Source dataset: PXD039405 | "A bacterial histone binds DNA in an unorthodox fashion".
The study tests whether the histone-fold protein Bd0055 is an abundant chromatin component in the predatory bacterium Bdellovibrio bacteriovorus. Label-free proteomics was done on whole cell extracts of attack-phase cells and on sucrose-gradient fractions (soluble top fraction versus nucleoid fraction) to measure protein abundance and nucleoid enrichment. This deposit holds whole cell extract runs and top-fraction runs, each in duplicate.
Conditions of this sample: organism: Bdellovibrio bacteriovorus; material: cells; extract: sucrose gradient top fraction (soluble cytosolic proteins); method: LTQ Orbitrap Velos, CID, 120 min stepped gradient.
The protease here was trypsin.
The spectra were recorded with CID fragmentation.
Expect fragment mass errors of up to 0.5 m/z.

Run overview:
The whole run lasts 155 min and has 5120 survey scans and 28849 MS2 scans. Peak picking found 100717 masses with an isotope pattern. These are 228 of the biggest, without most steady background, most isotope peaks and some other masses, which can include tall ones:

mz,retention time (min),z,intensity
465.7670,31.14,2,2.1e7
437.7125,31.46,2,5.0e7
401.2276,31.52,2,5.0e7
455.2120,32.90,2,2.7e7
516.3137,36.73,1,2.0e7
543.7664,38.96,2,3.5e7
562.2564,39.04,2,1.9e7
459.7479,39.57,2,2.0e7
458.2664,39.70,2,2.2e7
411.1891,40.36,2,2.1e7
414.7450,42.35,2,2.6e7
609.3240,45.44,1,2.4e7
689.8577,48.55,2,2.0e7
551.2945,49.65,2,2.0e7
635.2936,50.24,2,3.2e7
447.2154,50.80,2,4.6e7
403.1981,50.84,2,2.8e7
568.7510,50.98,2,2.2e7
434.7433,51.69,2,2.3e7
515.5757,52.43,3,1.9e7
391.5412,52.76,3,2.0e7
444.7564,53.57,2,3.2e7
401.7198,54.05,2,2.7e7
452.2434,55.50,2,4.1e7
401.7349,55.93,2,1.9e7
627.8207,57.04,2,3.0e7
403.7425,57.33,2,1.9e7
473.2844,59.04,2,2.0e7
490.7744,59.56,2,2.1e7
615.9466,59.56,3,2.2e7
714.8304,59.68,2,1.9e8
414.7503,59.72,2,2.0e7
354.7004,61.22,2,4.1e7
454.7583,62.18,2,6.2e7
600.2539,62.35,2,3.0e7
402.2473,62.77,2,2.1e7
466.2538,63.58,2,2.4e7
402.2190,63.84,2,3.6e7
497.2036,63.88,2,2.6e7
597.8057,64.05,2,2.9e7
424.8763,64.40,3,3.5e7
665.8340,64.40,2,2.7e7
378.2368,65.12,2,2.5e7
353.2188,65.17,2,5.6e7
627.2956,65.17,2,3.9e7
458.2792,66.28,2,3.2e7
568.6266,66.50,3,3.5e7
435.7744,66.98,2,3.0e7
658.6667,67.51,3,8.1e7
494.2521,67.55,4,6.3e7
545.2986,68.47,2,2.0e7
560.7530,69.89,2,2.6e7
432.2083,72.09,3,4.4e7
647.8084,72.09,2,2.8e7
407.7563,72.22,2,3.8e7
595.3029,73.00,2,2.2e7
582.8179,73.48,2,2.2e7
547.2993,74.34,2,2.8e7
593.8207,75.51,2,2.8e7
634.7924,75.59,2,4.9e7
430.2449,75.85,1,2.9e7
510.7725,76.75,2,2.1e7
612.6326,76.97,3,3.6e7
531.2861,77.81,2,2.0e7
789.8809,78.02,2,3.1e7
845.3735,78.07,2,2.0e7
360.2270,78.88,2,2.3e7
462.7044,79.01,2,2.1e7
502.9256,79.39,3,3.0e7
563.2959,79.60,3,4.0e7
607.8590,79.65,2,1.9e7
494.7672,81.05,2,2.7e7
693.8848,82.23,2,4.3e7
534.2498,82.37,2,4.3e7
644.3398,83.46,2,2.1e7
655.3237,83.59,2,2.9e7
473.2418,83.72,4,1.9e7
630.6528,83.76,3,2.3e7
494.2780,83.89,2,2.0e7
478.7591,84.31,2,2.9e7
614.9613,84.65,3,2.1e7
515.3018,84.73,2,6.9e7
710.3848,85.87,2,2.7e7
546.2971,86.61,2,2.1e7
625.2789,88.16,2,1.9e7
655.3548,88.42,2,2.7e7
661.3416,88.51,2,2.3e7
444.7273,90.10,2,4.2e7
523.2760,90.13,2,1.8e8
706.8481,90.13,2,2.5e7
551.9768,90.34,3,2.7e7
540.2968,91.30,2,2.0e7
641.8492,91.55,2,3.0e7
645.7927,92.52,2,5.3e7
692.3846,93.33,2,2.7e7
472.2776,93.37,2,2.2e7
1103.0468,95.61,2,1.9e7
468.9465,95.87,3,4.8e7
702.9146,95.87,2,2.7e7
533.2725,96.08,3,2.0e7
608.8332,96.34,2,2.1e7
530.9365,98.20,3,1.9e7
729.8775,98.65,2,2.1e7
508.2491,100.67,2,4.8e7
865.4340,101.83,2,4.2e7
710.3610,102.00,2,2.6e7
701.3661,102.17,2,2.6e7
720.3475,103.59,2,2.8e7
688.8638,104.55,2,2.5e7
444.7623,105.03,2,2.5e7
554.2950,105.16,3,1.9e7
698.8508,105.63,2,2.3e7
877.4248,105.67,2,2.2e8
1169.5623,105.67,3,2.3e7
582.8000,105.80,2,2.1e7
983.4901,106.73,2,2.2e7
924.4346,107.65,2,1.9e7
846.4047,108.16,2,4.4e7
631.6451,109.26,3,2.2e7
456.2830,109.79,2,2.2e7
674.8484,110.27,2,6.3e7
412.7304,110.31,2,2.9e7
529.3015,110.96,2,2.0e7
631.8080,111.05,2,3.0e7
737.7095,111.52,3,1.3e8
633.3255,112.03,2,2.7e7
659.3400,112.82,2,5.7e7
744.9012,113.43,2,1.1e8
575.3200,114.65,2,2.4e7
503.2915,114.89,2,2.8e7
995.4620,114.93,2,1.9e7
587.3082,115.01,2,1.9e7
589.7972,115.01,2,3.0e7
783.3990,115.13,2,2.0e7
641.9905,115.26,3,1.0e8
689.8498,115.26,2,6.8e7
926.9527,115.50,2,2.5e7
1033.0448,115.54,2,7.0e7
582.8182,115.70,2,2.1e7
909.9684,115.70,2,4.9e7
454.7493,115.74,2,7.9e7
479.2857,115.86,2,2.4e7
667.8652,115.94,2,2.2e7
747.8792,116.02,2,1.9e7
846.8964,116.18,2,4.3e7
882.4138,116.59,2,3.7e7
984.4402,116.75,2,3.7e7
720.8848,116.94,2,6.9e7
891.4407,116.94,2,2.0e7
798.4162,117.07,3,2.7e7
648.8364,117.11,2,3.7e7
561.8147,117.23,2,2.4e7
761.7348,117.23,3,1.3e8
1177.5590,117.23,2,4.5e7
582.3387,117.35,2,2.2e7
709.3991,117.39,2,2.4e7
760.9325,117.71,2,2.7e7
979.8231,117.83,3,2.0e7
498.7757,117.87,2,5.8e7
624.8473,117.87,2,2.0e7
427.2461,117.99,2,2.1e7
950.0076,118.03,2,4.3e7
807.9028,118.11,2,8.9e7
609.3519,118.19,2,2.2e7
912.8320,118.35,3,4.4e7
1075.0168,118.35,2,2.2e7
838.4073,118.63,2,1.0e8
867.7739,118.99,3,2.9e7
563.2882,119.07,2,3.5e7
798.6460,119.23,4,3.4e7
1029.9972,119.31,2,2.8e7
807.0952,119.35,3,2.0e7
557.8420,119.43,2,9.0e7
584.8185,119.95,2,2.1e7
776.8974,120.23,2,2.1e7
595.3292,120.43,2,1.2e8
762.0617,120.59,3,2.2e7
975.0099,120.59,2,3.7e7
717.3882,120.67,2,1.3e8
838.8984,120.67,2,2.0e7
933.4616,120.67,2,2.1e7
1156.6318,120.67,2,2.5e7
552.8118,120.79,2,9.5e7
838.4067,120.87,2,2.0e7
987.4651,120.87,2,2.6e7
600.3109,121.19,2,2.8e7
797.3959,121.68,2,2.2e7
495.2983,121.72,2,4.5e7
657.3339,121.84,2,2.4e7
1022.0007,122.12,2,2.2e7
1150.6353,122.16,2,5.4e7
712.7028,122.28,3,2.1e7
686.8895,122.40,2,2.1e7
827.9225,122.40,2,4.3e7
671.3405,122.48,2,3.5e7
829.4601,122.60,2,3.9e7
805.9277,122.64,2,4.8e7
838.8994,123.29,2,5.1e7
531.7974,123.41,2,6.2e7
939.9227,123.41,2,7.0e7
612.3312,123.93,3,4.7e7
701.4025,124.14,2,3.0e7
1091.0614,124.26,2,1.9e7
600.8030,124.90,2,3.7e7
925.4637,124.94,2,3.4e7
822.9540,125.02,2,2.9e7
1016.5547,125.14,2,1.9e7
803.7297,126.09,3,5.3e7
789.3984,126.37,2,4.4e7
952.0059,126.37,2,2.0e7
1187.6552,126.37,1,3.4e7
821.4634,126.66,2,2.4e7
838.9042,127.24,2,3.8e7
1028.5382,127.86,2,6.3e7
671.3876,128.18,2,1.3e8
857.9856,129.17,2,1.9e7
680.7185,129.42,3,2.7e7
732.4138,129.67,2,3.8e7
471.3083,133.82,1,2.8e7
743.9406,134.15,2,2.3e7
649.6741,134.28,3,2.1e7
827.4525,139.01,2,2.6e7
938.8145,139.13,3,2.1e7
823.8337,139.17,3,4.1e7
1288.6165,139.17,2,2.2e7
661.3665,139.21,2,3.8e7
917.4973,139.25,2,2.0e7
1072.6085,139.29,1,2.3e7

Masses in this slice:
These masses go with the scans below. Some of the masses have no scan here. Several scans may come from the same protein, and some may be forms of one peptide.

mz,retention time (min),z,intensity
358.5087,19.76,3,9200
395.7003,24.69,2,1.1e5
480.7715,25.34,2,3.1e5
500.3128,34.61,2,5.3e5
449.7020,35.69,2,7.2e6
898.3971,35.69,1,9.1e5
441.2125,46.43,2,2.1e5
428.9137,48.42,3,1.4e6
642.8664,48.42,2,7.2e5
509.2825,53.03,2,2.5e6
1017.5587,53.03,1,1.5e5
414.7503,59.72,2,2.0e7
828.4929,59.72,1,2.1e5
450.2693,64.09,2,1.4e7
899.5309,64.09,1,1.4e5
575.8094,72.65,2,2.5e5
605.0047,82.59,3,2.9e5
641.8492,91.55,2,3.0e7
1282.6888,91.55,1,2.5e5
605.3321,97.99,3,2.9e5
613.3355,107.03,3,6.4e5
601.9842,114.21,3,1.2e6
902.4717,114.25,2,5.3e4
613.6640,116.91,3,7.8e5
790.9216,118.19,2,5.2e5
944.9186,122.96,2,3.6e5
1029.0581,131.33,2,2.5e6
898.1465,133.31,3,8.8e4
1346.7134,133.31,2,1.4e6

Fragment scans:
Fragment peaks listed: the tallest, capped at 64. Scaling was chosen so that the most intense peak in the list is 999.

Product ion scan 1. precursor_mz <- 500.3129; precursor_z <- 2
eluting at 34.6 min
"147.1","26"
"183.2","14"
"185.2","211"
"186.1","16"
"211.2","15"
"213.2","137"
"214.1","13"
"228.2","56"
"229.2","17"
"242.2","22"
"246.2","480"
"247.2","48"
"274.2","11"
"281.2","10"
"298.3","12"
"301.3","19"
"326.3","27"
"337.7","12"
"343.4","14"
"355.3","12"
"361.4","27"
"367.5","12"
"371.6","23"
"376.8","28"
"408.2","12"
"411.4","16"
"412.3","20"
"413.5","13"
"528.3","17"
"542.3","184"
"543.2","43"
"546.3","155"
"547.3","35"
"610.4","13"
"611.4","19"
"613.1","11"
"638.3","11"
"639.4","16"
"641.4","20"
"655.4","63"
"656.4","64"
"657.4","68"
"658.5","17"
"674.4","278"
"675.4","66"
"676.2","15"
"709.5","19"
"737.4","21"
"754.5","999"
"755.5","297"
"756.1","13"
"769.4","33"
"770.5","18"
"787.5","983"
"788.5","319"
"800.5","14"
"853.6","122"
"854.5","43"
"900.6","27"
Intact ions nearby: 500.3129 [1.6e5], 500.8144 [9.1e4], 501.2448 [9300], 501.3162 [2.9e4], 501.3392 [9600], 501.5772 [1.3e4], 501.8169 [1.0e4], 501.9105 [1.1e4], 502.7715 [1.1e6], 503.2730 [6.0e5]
Interpreted peaks: 147.1 -> y1 +K | 246.2 -> y2 +V | 361.4 -> y3 +D | 546.3 -> y4 +K(cam) | 674.4 -> y5 +Q | 787.5 -> y6 +L | 900.6 -> y7 +I | 213.2 -> b2 +VI | 326.3 -> b3 +L | 754.5 -> b6 +QK(cam)D | 853.6 -> b7 +V | 228.2 -> y2-H2O | 656.4 -> y5-H2O | 657.4 -> y5-NH3 | 737.4 -> b6-NH3 | 185.2 -> a2 | 547.3 -> y4 isotope | 658.5 -> y5-NH3 isotope | 675.4 -> y5 isotope | 755.5 -> b6 isotope | 788.5 -> y6 isotope | 854.5 -> b7 isotope
Putative peptide: VILQK(cam)DVK (prob. 90%)

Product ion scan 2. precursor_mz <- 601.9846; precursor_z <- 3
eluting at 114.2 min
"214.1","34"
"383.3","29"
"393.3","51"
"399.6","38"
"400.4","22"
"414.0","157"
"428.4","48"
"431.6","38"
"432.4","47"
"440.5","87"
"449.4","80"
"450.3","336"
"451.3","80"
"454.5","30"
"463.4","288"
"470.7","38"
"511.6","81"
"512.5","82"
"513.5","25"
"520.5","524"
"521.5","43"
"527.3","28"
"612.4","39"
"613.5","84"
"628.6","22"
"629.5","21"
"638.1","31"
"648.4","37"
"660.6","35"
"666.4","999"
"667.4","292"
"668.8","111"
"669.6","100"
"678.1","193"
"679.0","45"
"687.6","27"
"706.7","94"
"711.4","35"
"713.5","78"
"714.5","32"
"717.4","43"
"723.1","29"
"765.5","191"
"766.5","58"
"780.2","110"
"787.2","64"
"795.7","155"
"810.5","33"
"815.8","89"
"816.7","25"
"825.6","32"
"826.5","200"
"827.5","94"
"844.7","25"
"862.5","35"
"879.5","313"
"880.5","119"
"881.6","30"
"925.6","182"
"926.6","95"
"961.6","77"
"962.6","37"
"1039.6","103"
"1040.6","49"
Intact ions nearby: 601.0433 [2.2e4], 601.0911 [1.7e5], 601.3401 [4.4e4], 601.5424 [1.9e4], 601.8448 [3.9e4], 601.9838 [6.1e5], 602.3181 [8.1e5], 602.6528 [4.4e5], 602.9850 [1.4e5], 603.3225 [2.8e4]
Interpreted peaks: 393.3 -> y3 +FAR | 450.3 -> y4 +G | 666.4 -> y6 +SE | 765.5 -> y7 +V | 383.3 -> y7^2+ | 879.5 -> y8 +N | 440.5 -> y8^2+ | 795.7 -> y15^2+ | 428.4 -> b4 | 527.3 -> b5 +V | 713.5 -> b7 +GE | 826.5 -> b8 +L | 414.0 -> b8^2+ | 925.6 -> b9 +V | 463.4 -> b9^2+ | 1039.6 -> b10 +N | 520.5 -> b10^2+ | 613.5 -> b12^2+ +VS | 678.1 -> b13^2+ +E | 706.7 -> b14^2+ +G | 780.2 -> b15^2+ +F | 815.8 -> b16^2+ +A | 648.4 -> y6-H2O | 862.5 -> y8-NH3 | 961.6 -> y9-NH3 | 511.6 -> b10-H2O^2+ or y14^3+ | 451.3 -> y4 isotope | 667.4 -> y6 isotope | 714.5 -> b7 isotope | 766.5 -> y7 isotope | 827.5 -> b8 isotope | 880.5 -> y8 isotope | 926.6 -> b9 isotope | 962.6 -> y9-NH3 isotope | 1040.6 -> b10 isotope
Putative peptide: DVGRVGELVNVSEGFAR (prob. 99%)

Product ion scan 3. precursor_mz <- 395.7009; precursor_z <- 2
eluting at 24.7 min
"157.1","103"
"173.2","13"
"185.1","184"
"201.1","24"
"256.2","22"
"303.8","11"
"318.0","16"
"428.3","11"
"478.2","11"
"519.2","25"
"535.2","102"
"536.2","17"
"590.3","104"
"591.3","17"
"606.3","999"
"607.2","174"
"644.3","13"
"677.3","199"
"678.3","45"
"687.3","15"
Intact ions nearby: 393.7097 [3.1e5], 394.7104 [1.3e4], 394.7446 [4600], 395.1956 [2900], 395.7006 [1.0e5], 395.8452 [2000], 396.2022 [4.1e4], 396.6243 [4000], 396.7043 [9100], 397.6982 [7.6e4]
Interpreted peaks: 535.2 -> y5 | 606.3 -> y6 +A | 677.3 -> y7 +A | 185.1 -> b2 +LA | 256.2 -> b3 +A | 644.3 -> b7 | 157.1 -> a2 | 536.2 -> y5 isotope | 607.2 -> y6 isotope | 678.3 -> y7 isotope
Putative peptide: LAAGDTDK (prob. 99%)

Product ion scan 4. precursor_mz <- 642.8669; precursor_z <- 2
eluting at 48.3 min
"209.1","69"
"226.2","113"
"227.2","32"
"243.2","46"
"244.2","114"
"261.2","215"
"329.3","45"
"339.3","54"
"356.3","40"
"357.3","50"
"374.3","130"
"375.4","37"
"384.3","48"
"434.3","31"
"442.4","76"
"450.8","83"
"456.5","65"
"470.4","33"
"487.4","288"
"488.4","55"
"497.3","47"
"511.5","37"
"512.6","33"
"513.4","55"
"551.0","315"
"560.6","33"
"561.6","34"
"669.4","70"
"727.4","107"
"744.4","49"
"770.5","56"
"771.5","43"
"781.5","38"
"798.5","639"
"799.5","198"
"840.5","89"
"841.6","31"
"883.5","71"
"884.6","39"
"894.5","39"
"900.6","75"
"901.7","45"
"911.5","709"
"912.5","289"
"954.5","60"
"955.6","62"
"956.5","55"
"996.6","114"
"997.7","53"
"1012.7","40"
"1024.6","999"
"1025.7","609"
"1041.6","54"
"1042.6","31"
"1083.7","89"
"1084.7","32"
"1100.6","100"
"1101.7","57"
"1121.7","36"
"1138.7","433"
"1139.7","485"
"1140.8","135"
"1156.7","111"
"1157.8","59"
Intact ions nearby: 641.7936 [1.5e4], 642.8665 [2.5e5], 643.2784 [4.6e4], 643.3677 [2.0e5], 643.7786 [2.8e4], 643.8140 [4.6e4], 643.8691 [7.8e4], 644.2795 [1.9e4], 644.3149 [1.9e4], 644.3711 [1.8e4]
Interpreted peaks: 261.2 -> y2 +NK | 374.3 -> y3 +L | 487.4 -> y4 +L | 744.4 -> y6 +QE | 900.6 -> y7 +R | 450.8 -> y7^2+ | 1100.6 -> y9 +AE | 551.0 -> y9^2+ | 669.4 -> b6 | 798.5 -> b7 +E | 911.5 -> b8 +L | 1024.6 -> b9 +L | 1138.7 -> b10 +N | 243.2 -> y2-H2O | 244.2 -> y2-NH3 | 356.3 -> y3-H2O | 470.4 -> y4-NH3 | 727.4 -> y6-NH3 | 1083.7 -> y9-NH3 | 781.5 -> b7-NH3 | 894.5 -> b8-NH3 | 1121.7 -> b10-NH3 | 996.6 -> a9 | 375.4 -> y3 isotope | 488.4 -> y4 isotope | 799.5 -> b7 isotope | 901.7 -> y7 isotope | 912.5 -> b8 isotope | 1025.7 -> b9 isotope | 1084.7 -> y9-NH3 isotope | 1101.7 -> y9 isotope
Putative peptide: ALAERQELLNK (prob. 99%)

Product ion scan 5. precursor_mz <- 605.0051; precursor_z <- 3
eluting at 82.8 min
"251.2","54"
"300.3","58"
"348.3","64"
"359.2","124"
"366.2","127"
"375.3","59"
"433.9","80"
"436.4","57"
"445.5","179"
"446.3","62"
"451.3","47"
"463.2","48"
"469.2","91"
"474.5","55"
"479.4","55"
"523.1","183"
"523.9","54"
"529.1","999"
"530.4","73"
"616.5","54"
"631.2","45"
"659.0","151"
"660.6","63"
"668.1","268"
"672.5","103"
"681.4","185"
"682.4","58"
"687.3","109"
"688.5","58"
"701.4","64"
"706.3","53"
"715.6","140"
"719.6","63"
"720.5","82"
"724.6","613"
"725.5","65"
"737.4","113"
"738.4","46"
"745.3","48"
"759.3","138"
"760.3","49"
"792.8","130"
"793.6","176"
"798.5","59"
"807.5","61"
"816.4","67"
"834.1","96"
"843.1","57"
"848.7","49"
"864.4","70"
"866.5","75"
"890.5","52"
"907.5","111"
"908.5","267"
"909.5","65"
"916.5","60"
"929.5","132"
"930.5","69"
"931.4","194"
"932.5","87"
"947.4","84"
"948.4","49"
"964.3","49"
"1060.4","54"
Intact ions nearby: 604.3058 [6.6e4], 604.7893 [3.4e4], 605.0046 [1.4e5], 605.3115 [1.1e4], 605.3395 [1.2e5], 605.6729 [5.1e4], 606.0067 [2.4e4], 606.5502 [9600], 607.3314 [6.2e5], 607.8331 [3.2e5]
Interpreted peaks: 469.2 -> y4 | 681.4 -> y6 +VL | 866.5 -> y7 +K(cam) | 433.9 -> y7^2+ | 668.1 -> y11^2+ | 724.6 -> y12^2+ +L | 792.8 -> y13^2+ +H | 529.1 -> y13^3+ | 366.2 -> b3 +DIH | 479.4 -> b4 +L | 737.4 -> b6 +EE | 947.4 -> b8 +PI | 616.5 -> b10^2+ +K(cam)V | 701.4 -> b12^2+ +LG | 834.1 -> b14^2+ +QH | 659.0 -> y11-H2O^2+ | 715.6 -> y12-H2O^2+ | 348.3 -> b3-H2O | 929.5 -> b8-H2O | 682.4 -> y6 isotope | 738.4 -> b6 isotope | 930.5 -> b8-H2O isotope | 948.4 -> b8 isotope
Putative peptide: DIHLEEPIK(cam)VLGQHK (prob. 75%)

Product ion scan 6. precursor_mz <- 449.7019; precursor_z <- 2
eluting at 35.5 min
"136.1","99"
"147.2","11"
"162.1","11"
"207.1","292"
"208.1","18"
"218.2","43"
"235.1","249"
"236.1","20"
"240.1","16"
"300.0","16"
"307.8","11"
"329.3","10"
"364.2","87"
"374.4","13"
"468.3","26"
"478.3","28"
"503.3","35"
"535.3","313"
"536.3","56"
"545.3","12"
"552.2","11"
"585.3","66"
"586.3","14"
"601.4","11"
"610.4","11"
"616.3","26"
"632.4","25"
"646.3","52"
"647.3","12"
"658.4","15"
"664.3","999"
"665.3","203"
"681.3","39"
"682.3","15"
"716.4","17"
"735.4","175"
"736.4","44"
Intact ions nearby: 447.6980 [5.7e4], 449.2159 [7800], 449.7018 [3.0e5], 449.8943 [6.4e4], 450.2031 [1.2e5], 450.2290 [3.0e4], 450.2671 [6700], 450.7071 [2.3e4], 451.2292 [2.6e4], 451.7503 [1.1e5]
Interpreted peaks: 147.2 -> y1 +K | 218.2 -> y2 +A | 478.3 -> y4 +ME | 535.3 -> y5 +G | 664.3 -> y6 +E | 735.4 -> y7 +A | 235.1 -> b2 +YA | 364.2 -> b3 +E | 552.2 -> b5 +GM | 681.3 -> b6 +E | 646.3 -> y6-H2O | 207.1 -> a2 | 536.3 -> y5 isotope | 665.3 -> y6 isotope | 682.3 -> b6 isotope | 736.4 -> y7 isotope
Putative peptide: YAEGMEAK (prob. 99%)

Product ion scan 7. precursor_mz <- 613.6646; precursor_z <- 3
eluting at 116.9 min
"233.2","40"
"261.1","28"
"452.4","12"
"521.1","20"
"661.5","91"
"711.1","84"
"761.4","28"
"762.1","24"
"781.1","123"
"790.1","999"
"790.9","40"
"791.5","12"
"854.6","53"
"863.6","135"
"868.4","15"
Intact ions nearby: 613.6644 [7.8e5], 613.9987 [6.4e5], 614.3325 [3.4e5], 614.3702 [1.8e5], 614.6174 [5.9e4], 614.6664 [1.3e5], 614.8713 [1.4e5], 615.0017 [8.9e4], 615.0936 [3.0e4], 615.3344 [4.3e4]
Interpreted peaks: none
Putative peptide: no confident match

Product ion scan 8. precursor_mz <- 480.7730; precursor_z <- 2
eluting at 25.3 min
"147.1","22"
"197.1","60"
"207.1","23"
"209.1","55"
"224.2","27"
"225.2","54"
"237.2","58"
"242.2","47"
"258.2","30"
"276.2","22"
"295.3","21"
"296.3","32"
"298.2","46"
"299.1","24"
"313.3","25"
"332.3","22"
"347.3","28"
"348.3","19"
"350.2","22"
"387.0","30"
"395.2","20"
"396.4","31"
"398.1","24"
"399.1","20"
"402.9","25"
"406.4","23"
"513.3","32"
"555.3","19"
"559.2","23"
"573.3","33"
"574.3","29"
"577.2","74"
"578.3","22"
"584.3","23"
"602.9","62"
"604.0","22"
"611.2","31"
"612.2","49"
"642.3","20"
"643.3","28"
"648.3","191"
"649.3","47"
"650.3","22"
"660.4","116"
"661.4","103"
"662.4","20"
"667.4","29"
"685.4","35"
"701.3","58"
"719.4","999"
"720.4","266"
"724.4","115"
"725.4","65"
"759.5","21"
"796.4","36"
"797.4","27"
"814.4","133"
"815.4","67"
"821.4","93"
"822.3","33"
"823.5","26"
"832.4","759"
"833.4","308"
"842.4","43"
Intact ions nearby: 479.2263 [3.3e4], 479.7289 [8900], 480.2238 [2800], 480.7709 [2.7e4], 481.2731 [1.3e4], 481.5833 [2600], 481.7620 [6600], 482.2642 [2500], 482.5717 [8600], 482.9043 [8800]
Interpreted peaks: 147.1 -> y1 +K | 276.2 -> y2 +E | 577.2 -> y5 +EAT | 648.3 -> y6 +A | 719.4 -> y7 +A | 832.4 -> y8 +L | 242.2 -> b2 +KL | 313.3 -> b3 +A | 513.3 -> b5 +AE | 584.3 -> b6 +A | 685.4 -> b7 +T | 814.4 -> b8 +E | 258.2 -> y2-H2O | 559.2 -> y5-H2O | 701.3 -> y7-H2O | 224.2 -> b2-H2O | 225.2 -> b2-NH3 | 295.3 -> b3-H2O | 667.4 -> b7-H2O | 796.4 -> b8-H2O | 578.3 -> y5 isotope | 649.3 -> y6 isotope | 720.4 -> y7 isotope | 833.4 -> y8 isotope
Putative peptide: KLAAEATEK (prob. 99%)

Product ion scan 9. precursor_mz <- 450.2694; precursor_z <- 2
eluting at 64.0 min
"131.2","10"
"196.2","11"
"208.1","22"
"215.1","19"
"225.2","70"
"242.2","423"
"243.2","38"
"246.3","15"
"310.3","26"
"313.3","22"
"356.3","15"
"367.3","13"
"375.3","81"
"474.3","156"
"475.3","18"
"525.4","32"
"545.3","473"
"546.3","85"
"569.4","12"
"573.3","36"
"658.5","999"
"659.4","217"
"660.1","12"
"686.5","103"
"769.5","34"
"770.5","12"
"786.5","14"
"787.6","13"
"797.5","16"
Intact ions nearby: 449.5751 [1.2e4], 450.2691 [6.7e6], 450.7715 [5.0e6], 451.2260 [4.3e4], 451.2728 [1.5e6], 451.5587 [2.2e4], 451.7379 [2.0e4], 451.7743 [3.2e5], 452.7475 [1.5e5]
Interpreted peaks: 375.3 -> y3 +ERA | 474.3 -> y4 +V | 545.3 -> y5 +A | 658.5 -> y6 +I | 242.2 -> b2 +IQ | 525.4 -> b5 +IAV | 769.5 -> y7-NH3 | 225.2 -> b2-NH3 | 475.3 -> y4 isotope | 546.3 -> y5 isotope | 659.4 -> y6 isotope | 770.5 -> y7-NH3 isotope
Putative peptide: IQIAVERA (prob. 99%)

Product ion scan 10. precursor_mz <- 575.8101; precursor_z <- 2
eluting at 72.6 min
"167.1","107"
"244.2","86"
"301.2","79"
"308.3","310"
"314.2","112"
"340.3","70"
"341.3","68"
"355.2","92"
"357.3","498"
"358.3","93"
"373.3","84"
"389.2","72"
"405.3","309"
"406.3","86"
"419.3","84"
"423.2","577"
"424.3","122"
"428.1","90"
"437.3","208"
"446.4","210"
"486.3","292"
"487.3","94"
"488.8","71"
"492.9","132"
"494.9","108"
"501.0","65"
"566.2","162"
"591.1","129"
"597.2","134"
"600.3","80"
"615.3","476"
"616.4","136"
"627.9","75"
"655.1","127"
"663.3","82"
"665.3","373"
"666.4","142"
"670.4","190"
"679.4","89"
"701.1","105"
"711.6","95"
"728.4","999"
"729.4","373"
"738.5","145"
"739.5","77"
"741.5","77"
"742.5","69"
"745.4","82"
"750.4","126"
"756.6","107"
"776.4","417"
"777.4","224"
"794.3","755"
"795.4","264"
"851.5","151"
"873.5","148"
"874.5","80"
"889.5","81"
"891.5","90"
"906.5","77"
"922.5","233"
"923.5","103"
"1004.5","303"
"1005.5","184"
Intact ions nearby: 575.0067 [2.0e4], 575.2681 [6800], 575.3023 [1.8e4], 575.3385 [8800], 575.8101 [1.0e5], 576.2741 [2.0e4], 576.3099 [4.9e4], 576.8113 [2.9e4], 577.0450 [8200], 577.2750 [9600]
Interpreted peaks: 357.3 -> y3 +PIK | 486.3 -> y4 +E | 615.3 -> y5 +E | 308.3 -> y5^2+ | 728.4 -> y6 +L | 922.5 -> y7 +H(cam) | 423.2 -> b3 +DIH(cam) | 665.3 -> b5 +LE | 794.3 -> b6 +E | 891.5 -> b7 +P | 446.4 -> b7^2+ | 1004.5 -> b8 +I | 340.3 -> y3-NH3 | 405.3 -> b3-H2O | 776.4 -> b6-H2O | 873.5 -> b7-H2O | 358.3 -> y3 isotope | 406.3 -> b3-H2O isotope | 424.3 -> b3 isotope | 487.3 -> y4 isotope | 616.4 -> y5 isotope | 666.4 -> b5 isotope | 729.4 -> y6 isotope | 777.4 -> b6-H2O isotope | 795.4 -> b6 isotope | 874.5 -> b7-H2O isotope | 923.5 -> y7 isotope | 1005.5 -> b8 isotope
Putative peptide: DIH(cam)LEEPIK (prob. 70%)

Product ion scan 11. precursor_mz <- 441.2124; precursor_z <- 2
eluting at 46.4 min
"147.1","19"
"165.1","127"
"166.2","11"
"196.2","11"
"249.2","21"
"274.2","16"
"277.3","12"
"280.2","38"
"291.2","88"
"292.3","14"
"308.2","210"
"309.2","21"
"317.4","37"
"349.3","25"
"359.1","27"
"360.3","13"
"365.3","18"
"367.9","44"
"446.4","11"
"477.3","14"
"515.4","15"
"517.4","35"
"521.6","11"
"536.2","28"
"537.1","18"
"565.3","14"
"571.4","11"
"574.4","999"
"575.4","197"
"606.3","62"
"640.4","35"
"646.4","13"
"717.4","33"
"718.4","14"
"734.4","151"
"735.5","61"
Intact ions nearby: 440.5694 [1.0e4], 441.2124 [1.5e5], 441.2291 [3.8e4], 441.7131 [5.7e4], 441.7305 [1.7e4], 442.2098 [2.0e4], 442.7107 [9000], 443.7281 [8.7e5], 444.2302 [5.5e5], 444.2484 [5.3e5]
Interpreted peaks: 317.4 -> y3 +GIK | 517.4 -> y5 +AE | 574.4 -> y6 +G | 734.4 -> y7 +C(cam) | 367.9 -> y7^2+ | 308.2 -> b2 +FC(cam) | 565.3 -> b5 +GAE | 291.2 -> b2-NH3 | 280.2 -> a2 | 575.4 -> y6 isotope
Putative peptide: FC(cam)GAEGIK (prob. 99%)

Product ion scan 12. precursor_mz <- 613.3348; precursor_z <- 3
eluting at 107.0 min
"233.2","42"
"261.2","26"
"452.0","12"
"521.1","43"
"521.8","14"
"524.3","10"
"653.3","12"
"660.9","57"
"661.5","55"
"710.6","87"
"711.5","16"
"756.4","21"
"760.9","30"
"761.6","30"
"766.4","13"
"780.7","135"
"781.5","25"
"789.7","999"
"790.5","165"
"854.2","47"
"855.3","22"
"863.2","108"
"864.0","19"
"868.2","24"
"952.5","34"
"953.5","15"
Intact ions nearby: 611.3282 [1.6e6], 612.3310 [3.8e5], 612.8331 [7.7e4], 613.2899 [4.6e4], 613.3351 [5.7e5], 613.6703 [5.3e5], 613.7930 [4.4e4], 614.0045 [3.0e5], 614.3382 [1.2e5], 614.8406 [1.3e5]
Interpreted peaks: 660.9 -> y11^2+ | 710.6 -> y12^2+ +V | 760.9 -> y13^2+ +T | 789.7 -> y14^2+ +G | 863.2 -> y15^2+ +F | 261.2 -> b2 +LF | 780.7 -> y14-H2O^2+ | 233.2 -> a2
Putative peptide: LFGTVTTTDISK(cam)ELQK (prob. 25%) / LFGTVTTTD(cam)ISKELQK (prob. 20%)

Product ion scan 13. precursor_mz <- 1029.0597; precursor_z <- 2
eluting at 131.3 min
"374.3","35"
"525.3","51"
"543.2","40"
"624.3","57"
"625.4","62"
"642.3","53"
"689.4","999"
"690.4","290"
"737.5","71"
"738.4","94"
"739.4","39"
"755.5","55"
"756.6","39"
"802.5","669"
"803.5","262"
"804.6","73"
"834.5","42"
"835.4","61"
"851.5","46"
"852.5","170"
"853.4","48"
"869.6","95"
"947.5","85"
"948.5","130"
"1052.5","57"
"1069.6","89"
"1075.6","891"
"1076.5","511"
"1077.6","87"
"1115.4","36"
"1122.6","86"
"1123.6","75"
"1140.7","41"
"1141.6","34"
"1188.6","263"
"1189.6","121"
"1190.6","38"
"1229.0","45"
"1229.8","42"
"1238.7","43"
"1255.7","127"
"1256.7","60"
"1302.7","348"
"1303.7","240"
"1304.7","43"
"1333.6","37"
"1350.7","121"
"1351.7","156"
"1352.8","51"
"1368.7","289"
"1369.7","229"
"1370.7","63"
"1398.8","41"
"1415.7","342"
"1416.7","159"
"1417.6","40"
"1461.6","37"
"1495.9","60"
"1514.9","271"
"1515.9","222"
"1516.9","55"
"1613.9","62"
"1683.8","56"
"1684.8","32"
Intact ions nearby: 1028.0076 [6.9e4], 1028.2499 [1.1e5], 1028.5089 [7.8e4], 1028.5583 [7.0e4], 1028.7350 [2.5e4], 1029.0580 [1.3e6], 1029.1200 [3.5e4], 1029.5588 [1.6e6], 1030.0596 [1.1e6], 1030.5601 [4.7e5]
Interpreted peaks: 374.3 -> y3 +QAR | 689.4 -> y6 +PFA | 802.5 -> y7 +L | 1075.6 -> y10 +SAD | 1188.6 -> y11 +I | 1302.7 -> y12 +N | 1415.7 -> y13 +L | 1514.9 -> y14 +V | 1613.9 -> y15 +V | 543.2 -> b5 | 642.3 -> b6 +V | 755.5 -> b7 +L | 869.6 -> b8 +N | 1069.6 -> b10 +IS | 1140.7 -> b11 +A | 1255.7 -> b12 +D | 1368.7 -> b13 +L | 1683.8 -> b16 +PFA | 1398.8 -> y13-NH3 | 525.3 -> b5-H2O | 624.3 -> b6-H2O | 625.4 -> b6-NH3 | 737.5 -> b7-H2O | 738.4 -> b7-NH3 | 851.5 -> b8-H2O | 852.5 -> b8-NH3 | 1052.5 -> b10-NH3 | 1122.6 -> b11-H2O | 1238.7 -> b12-NH3 | 1350.7 -> b13-H2O | 1351.7 -> b13-NH3 | 690.4 -> y6 isotope | 739.4 -> b7-NH3 isotope | 803.5 -> y7 isotope | 853.4 -> b8-NH3 isotope | 1076.5 -> y10 isotope | 1141.6 -> b11 isotope | 1189.6 -> y11 isotope | 1256.7 -> b12 isotope | 1303.7 -> y12 isotope | 1352.8 -> b13-NH3 isotope | 1369.7 -> b13 isotope | 1416.7 -> y13 isotope | 1515.9 -> y14 isotope | 1684.8 -> b16 isotope
Putative peptide: LDNTVVLNISADLPFAQAR (prob. 99%)

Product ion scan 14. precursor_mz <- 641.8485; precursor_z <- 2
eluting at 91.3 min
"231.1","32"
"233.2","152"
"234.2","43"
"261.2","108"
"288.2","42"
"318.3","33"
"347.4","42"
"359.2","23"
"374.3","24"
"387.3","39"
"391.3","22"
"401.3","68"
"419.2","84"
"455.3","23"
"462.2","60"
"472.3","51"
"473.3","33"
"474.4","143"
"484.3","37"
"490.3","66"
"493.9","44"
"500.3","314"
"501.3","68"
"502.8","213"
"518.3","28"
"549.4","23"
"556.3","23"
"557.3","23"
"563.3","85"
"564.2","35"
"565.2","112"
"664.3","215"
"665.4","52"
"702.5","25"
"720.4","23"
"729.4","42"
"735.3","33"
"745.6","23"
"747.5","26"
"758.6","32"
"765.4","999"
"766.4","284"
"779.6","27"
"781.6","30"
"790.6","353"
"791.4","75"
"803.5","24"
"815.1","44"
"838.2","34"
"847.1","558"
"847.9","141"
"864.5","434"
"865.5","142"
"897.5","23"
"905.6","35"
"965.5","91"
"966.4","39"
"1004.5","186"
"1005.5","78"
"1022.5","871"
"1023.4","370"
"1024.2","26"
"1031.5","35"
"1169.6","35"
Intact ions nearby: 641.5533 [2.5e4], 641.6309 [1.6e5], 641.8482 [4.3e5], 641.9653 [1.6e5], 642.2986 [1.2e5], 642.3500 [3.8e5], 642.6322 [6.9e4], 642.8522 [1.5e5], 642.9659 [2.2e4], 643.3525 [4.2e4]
Interpreted peaks: 234.2 -> y2 +SK | 347.4 -> y3 +I | 462.2 -> y4 +D | 563.3 -> y5 +T | 664.3 -> y6 +T | 765.4 -> y7 +T | 864.5 -> y8 +V | 965.5 -> y9 +T | 1022.5 -> y10 +G | 1169.6 -> y11 +F | 261.2 -> b2 +LF | 318.3 -> b3 +G | 419.2 -> b4 +T | 518.3 -> b5 +V | 720.4 -> b7 +TT | 747.5 -> y7-H2O | 474.4 -> y9-H2O^2+ | 1004.5 -> y10-H2O | 502.8 -> y10-H2O^2+ | 401.3 -> b4-H2O | 500.3 -> b5-H2O | 702.5 -> b7-H2O | 803.5 -> b8-H2O | 1031.5 -> b10-H2O | 233.2 -> a2 | 391.3 -> a4 | 490.3 -> a5 | 564.2 -> y5 isotope | 665.4 -> y6 isotope | 766.4 -> y7 isotope | 865.5 -> y8 isotope | 966.4 -> y9 isotope | 1023.4 -> y10 isotope
Putative peptide: LFGTVTTTDISK (prob. 99%)

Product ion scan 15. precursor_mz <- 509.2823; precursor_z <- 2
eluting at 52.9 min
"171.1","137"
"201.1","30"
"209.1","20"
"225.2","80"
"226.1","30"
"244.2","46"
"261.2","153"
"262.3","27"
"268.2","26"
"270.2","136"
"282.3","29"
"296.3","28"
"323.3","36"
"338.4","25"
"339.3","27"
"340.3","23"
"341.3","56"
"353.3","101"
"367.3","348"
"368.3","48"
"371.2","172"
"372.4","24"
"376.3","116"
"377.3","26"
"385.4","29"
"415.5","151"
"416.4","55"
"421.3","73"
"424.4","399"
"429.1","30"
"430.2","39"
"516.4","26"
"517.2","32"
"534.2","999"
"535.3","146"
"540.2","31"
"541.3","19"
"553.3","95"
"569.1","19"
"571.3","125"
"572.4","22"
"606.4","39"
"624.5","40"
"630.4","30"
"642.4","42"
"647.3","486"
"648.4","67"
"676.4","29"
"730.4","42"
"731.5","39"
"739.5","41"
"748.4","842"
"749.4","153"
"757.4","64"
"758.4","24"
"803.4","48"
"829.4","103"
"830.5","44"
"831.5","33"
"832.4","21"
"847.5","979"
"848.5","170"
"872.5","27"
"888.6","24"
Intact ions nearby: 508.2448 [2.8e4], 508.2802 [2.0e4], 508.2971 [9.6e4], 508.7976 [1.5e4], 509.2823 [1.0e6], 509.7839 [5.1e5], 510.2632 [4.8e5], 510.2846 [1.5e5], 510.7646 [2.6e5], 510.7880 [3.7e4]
Interpreted peaks: 261.2 -> y2 +NK | 376.3 -> y3 +D | 534.2 -> y5 +SA | 647.3 -> y6 +L | 748.4 -> y7 +T | 847.5 -> y8 +V | 424.4 -> y8^2+ | 171.1 -> b2 +AV | 270.2 -> b3 +V | 371.2 -> b4 +T | 571.3 -> b6 +LS | 642.4 -> b7 +A | 757.4 -> b8 +D | 244.2 -> y2-NH3 | 430.2 -> y4-NH3 | 516.4 -> y5-H2O | 517.2 -> y5-NH3 | 630.4 -> y6-NH3 | 730.4 -> y7-H2O | 829.4 -> y8-H2O | 415.5 -> y8-H2O^2+ | 353.3 -> b4-H2O | 553.3 -> b6-H2O | 624.5 -> b7-H2O | 372.4 -> b4 isotope | 377.3 -> y3 isotope | 535.3 -> y5 isotope | 572.4 -> b6 isotope | 648.4 -> y6 isotope | 749.4 -> y7 isotope | 758.4 -> b8 isotope | 848.5 -> y8 isotope
Putative peptide: AVVTLSADNK (prob. 99%)

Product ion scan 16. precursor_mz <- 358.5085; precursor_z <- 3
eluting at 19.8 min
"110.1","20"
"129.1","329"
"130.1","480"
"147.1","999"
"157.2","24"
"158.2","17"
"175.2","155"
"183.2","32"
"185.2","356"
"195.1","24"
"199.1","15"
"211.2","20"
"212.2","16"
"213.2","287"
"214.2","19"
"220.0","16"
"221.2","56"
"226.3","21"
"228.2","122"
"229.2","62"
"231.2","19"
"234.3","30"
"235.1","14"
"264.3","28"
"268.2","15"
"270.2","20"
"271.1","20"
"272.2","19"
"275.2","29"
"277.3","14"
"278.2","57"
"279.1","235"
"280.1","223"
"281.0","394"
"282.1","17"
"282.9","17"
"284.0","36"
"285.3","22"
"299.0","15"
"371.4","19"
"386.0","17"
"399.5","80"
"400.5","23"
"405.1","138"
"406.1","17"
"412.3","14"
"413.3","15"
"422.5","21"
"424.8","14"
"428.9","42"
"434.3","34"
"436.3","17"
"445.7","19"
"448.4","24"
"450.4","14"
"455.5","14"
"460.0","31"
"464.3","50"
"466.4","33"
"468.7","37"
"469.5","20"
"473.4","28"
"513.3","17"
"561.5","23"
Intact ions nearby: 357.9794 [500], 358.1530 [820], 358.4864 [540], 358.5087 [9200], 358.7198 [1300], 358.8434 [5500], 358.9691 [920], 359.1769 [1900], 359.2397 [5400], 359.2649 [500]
Interpreted peaks: 147.1 -> y1 +K | 281.0 -> y5^2+ | 468.7 -> y8^2+ +HTH | 275.2 -> b2 +HH | 464.3 -> b8^2+ | 129.1 -> y1-H2O
Putative peptide: HHTHIDGEK (prob. 90%)

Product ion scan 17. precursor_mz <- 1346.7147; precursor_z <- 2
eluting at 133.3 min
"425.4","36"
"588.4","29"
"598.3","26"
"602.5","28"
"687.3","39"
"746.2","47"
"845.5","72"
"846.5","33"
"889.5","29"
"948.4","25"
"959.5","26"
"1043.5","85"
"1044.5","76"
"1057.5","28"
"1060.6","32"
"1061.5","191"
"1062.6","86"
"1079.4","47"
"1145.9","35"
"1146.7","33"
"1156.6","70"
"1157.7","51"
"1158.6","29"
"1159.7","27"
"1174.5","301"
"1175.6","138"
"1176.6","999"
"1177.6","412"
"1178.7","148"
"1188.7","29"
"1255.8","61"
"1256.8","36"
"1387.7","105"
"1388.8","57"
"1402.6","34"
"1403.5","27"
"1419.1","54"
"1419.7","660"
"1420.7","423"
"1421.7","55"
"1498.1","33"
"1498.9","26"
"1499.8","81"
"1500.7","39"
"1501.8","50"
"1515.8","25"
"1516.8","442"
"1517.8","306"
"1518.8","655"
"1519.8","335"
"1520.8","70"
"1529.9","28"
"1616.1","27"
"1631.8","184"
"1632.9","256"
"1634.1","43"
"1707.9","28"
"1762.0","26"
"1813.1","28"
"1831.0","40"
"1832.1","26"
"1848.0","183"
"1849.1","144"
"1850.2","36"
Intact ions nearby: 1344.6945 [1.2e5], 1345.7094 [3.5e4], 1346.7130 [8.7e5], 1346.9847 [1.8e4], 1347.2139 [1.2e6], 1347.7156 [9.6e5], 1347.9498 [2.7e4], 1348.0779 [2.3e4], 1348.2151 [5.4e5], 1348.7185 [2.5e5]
Interpreted peaks: 602.5 -> y6 | 1176.6 -> y11 | 1419.7 -> y13 +NE | 1518.8 -> y14 +V | 1631.8 -> y15 +I | 1848.0 -> y17 +SE | 845.5 -> b7 | 1061.5 -> b9 +SE | 1174.5 -> b10 +I | 1387.7 -> b12 +VN | 1516.8 -> b13 +E | 948.4 -> y9-NH3 | 1402.6 -> y13-NH3 | 1501.8 -> y14-NH3 | 1831.0 -> y17-NH3 | 1043.5 -> b9-H2O | 1156.6 -> b10-H2O | 1255.8 -> b11-H2O | 1499.8 -> b13-NH3 | 846.5 -> b7 isotope | 1062.6 -> b9 isotope | 1175.6 -> b10 isotope | 1177.6 -> y11 isotope | 1388.8 -> b12 isotope | 1403.5 -> y13-NH3 isotope | 1420.7 -> y13 isotope | 1517.8 -> b13 isotope | 1519.8 -> y14 isotope | 1832.1 -> y17-NH3 isotope | 1849.1 -> y17 isotope
Putative peptide: ILYVEQVSEIVNEPNYEAALASLK (prob. 90%)

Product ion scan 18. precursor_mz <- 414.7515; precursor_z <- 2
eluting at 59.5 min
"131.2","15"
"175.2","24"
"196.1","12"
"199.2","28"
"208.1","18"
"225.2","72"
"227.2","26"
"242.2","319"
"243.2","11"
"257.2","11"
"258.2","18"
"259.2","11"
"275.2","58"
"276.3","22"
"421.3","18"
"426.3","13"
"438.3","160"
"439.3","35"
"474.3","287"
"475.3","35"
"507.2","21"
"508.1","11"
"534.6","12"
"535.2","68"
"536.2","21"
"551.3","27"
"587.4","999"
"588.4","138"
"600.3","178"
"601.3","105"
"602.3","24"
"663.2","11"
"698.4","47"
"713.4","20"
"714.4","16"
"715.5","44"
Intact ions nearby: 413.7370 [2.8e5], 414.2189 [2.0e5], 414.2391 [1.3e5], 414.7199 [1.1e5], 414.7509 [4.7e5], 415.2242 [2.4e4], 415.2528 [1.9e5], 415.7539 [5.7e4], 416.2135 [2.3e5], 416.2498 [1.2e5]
Against scan 9, this peptide measures about 71.04 Da lighter. Shared peaks include scan 9's b2. Shifted by that mass: scan 9's y5 to 474.3 (y4 here), y6 to 587.4 (y5 here).
Interpreted peaks: 175.2 -> y1 +R | 474.3 -> y4 +AVE | 587.4 -> y5 +I | 715.5 -> y6 +Q | 242.2 -> b2 +IQ | 426.3 -> b4 +IA | 698.4 -> y6-NH3 | 225.2 -> b2-NH3 | 475.3 -> y4 isotope | 588.4 -> y5 isotope
Putative peptide: IQIAVER (prob. 99%)

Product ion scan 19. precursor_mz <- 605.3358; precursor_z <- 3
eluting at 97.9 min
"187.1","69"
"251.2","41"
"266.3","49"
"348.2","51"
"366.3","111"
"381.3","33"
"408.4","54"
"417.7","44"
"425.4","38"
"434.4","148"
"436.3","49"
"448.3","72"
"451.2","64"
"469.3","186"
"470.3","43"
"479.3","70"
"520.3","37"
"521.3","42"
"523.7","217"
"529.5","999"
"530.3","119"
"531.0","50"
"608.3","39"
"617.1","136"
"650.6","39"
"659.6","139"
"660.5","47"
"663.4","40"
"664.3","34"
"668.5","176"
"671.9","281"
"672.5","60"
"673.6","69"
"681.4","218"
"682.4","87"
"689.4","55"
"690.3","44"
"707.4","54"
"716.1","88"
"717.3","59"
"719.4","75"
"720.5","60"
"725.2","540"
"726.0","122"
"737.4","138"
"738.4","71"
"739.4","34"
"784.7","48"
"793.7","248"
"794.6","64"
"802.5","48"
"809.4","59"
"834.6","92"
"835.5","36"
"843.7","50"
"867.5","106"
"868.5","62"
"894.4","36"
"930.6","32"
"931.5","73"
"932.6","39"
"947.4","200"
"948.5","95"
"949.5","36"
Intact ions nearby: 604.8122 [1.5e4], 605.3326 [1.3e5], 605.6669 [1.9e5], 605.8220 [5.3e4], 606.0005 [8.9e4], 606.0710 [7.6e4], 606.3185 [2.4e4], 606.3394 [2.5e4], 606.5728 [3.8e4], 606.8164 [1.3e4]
Interpreted peaks: 469.3 -> y4 | 681.4 -> y6 +VL | 867.5 -> y7 +K(cm) | 434.4 -> y7^2+ | 668.5 -> y11^2+ | 725.2 -> y12^2+ +L | 793.7 -> y13^2+ +H | 529.5 -> y13^3+ | 366.3 -> b3 +DIH | 479.3 -> b4 +L | 608.3 -> b5 +E | 737.4 -> b6 +E | 417.7 -> b7^2+ +P | 947.4 -> b8 +I | 617.1 -> b10^2+ +K(cm)V | 834.6 -> b14^2+ | 663.4 -> y6-H2O | 659.6 -> y11-H2O^2+ | 716.1 -> y12-H2O^2+ | 348.2 -> b3-H2O | 719.4 -> b6-H2O | 470.3 -> y4 isotope | 682.4 -> y6 isotope | 738.4 -> b6 isotope | 868.5 -> y7 isotope | 948.5 -> b8 isotope
Putative peptide: DIHLEEPIK(cm)VLGQHK (prob. 75%)

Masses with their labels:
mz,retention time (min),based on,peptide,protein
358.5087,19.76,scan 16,HHTHIDGEK,Acyl-CoA desaturase (Q6MIT0)
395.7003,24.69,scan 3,LAAGDTDK,rplI
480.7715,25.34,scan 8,KLAAEATEK,rplI
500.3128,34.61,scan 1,VILQK(cam)DVK,rplI
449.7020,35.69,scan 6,YAEGMEAK,rplI
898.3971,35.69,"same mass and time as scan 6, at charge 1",YAEGMEAK,rplI
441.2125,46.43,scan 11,FC(cam)GAEGIK,tpx
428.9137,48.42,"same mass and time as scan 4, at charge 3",ALAERQELLNK,rplI
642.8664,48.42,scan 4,ALAERQELLNK,rplI
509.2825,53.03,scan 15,AVVTLSADNK,tpx
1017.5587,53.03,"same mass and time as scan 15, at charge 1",AVVTLSADNK,tpx
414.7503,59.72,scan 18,IQIAVER,rplI
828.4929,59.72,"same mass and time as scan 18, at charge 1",IQIAVER,rplI
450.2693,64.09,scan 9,IQIAVERA,rplI
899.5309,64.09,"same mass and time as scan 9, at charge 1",IQIAVERA,rplI
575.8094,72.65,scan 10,DIH(cam)LEEPIK (uncertain),"rplI, if the peptide is right"
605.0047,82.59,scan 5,DIHLEEPIK(cam)VLGQHK (uncertain),"rplI, if the peptide is right"
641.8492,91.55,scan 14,LFGTVTTTDISK,rplI
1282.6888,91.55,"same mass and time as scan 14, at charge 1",LFGTVTTTDISK,rplI
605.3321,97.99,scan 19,DIHLEEPIK(cm)VLGQHK (uncertain),"rplI, if the peptide is right"
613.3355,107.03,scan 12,LFGTVTTTDISK(cam)ELQK (only a guess),"rplI, if the peptide is right"
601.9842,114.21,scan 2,DVGRVGELVNVSEGFAR,rplI
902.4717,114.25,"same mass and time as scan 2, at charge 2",DVGRVGELVNVSEGFAR,rplI
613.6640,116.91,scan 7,unknown,-
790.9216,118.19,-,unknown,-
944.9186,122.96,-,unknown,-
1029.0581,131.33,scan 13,LDNTVVLNISADLPFAQAR,tpx
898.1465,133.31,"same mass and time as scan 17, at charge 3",ILYVEQVSEIVNEPNYEAALASLK,tpx
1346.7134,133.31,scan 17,ILYVEQVSEIVNEPNYEAALASLK,tpx

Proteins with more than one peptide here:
- Scans 1, 2, 3, 4, 6, 8, 9, 14 and 18: 9 peptides of Large ribosomal subunit protein bL9 (rplI, Q6MRP1). These scans cover residues 3-27, 34-42, 61-71, 81-100 and 132-147 of its 147 residues. Scans 5, 10, 12 and 19 may belong here too.
- Scans 11, 13, 15 and 17: 4 peptides of Thiol peroxidase (tpx, Q6MQY7). These scans cover residues 74-100 and 132-165 of its 165 residues.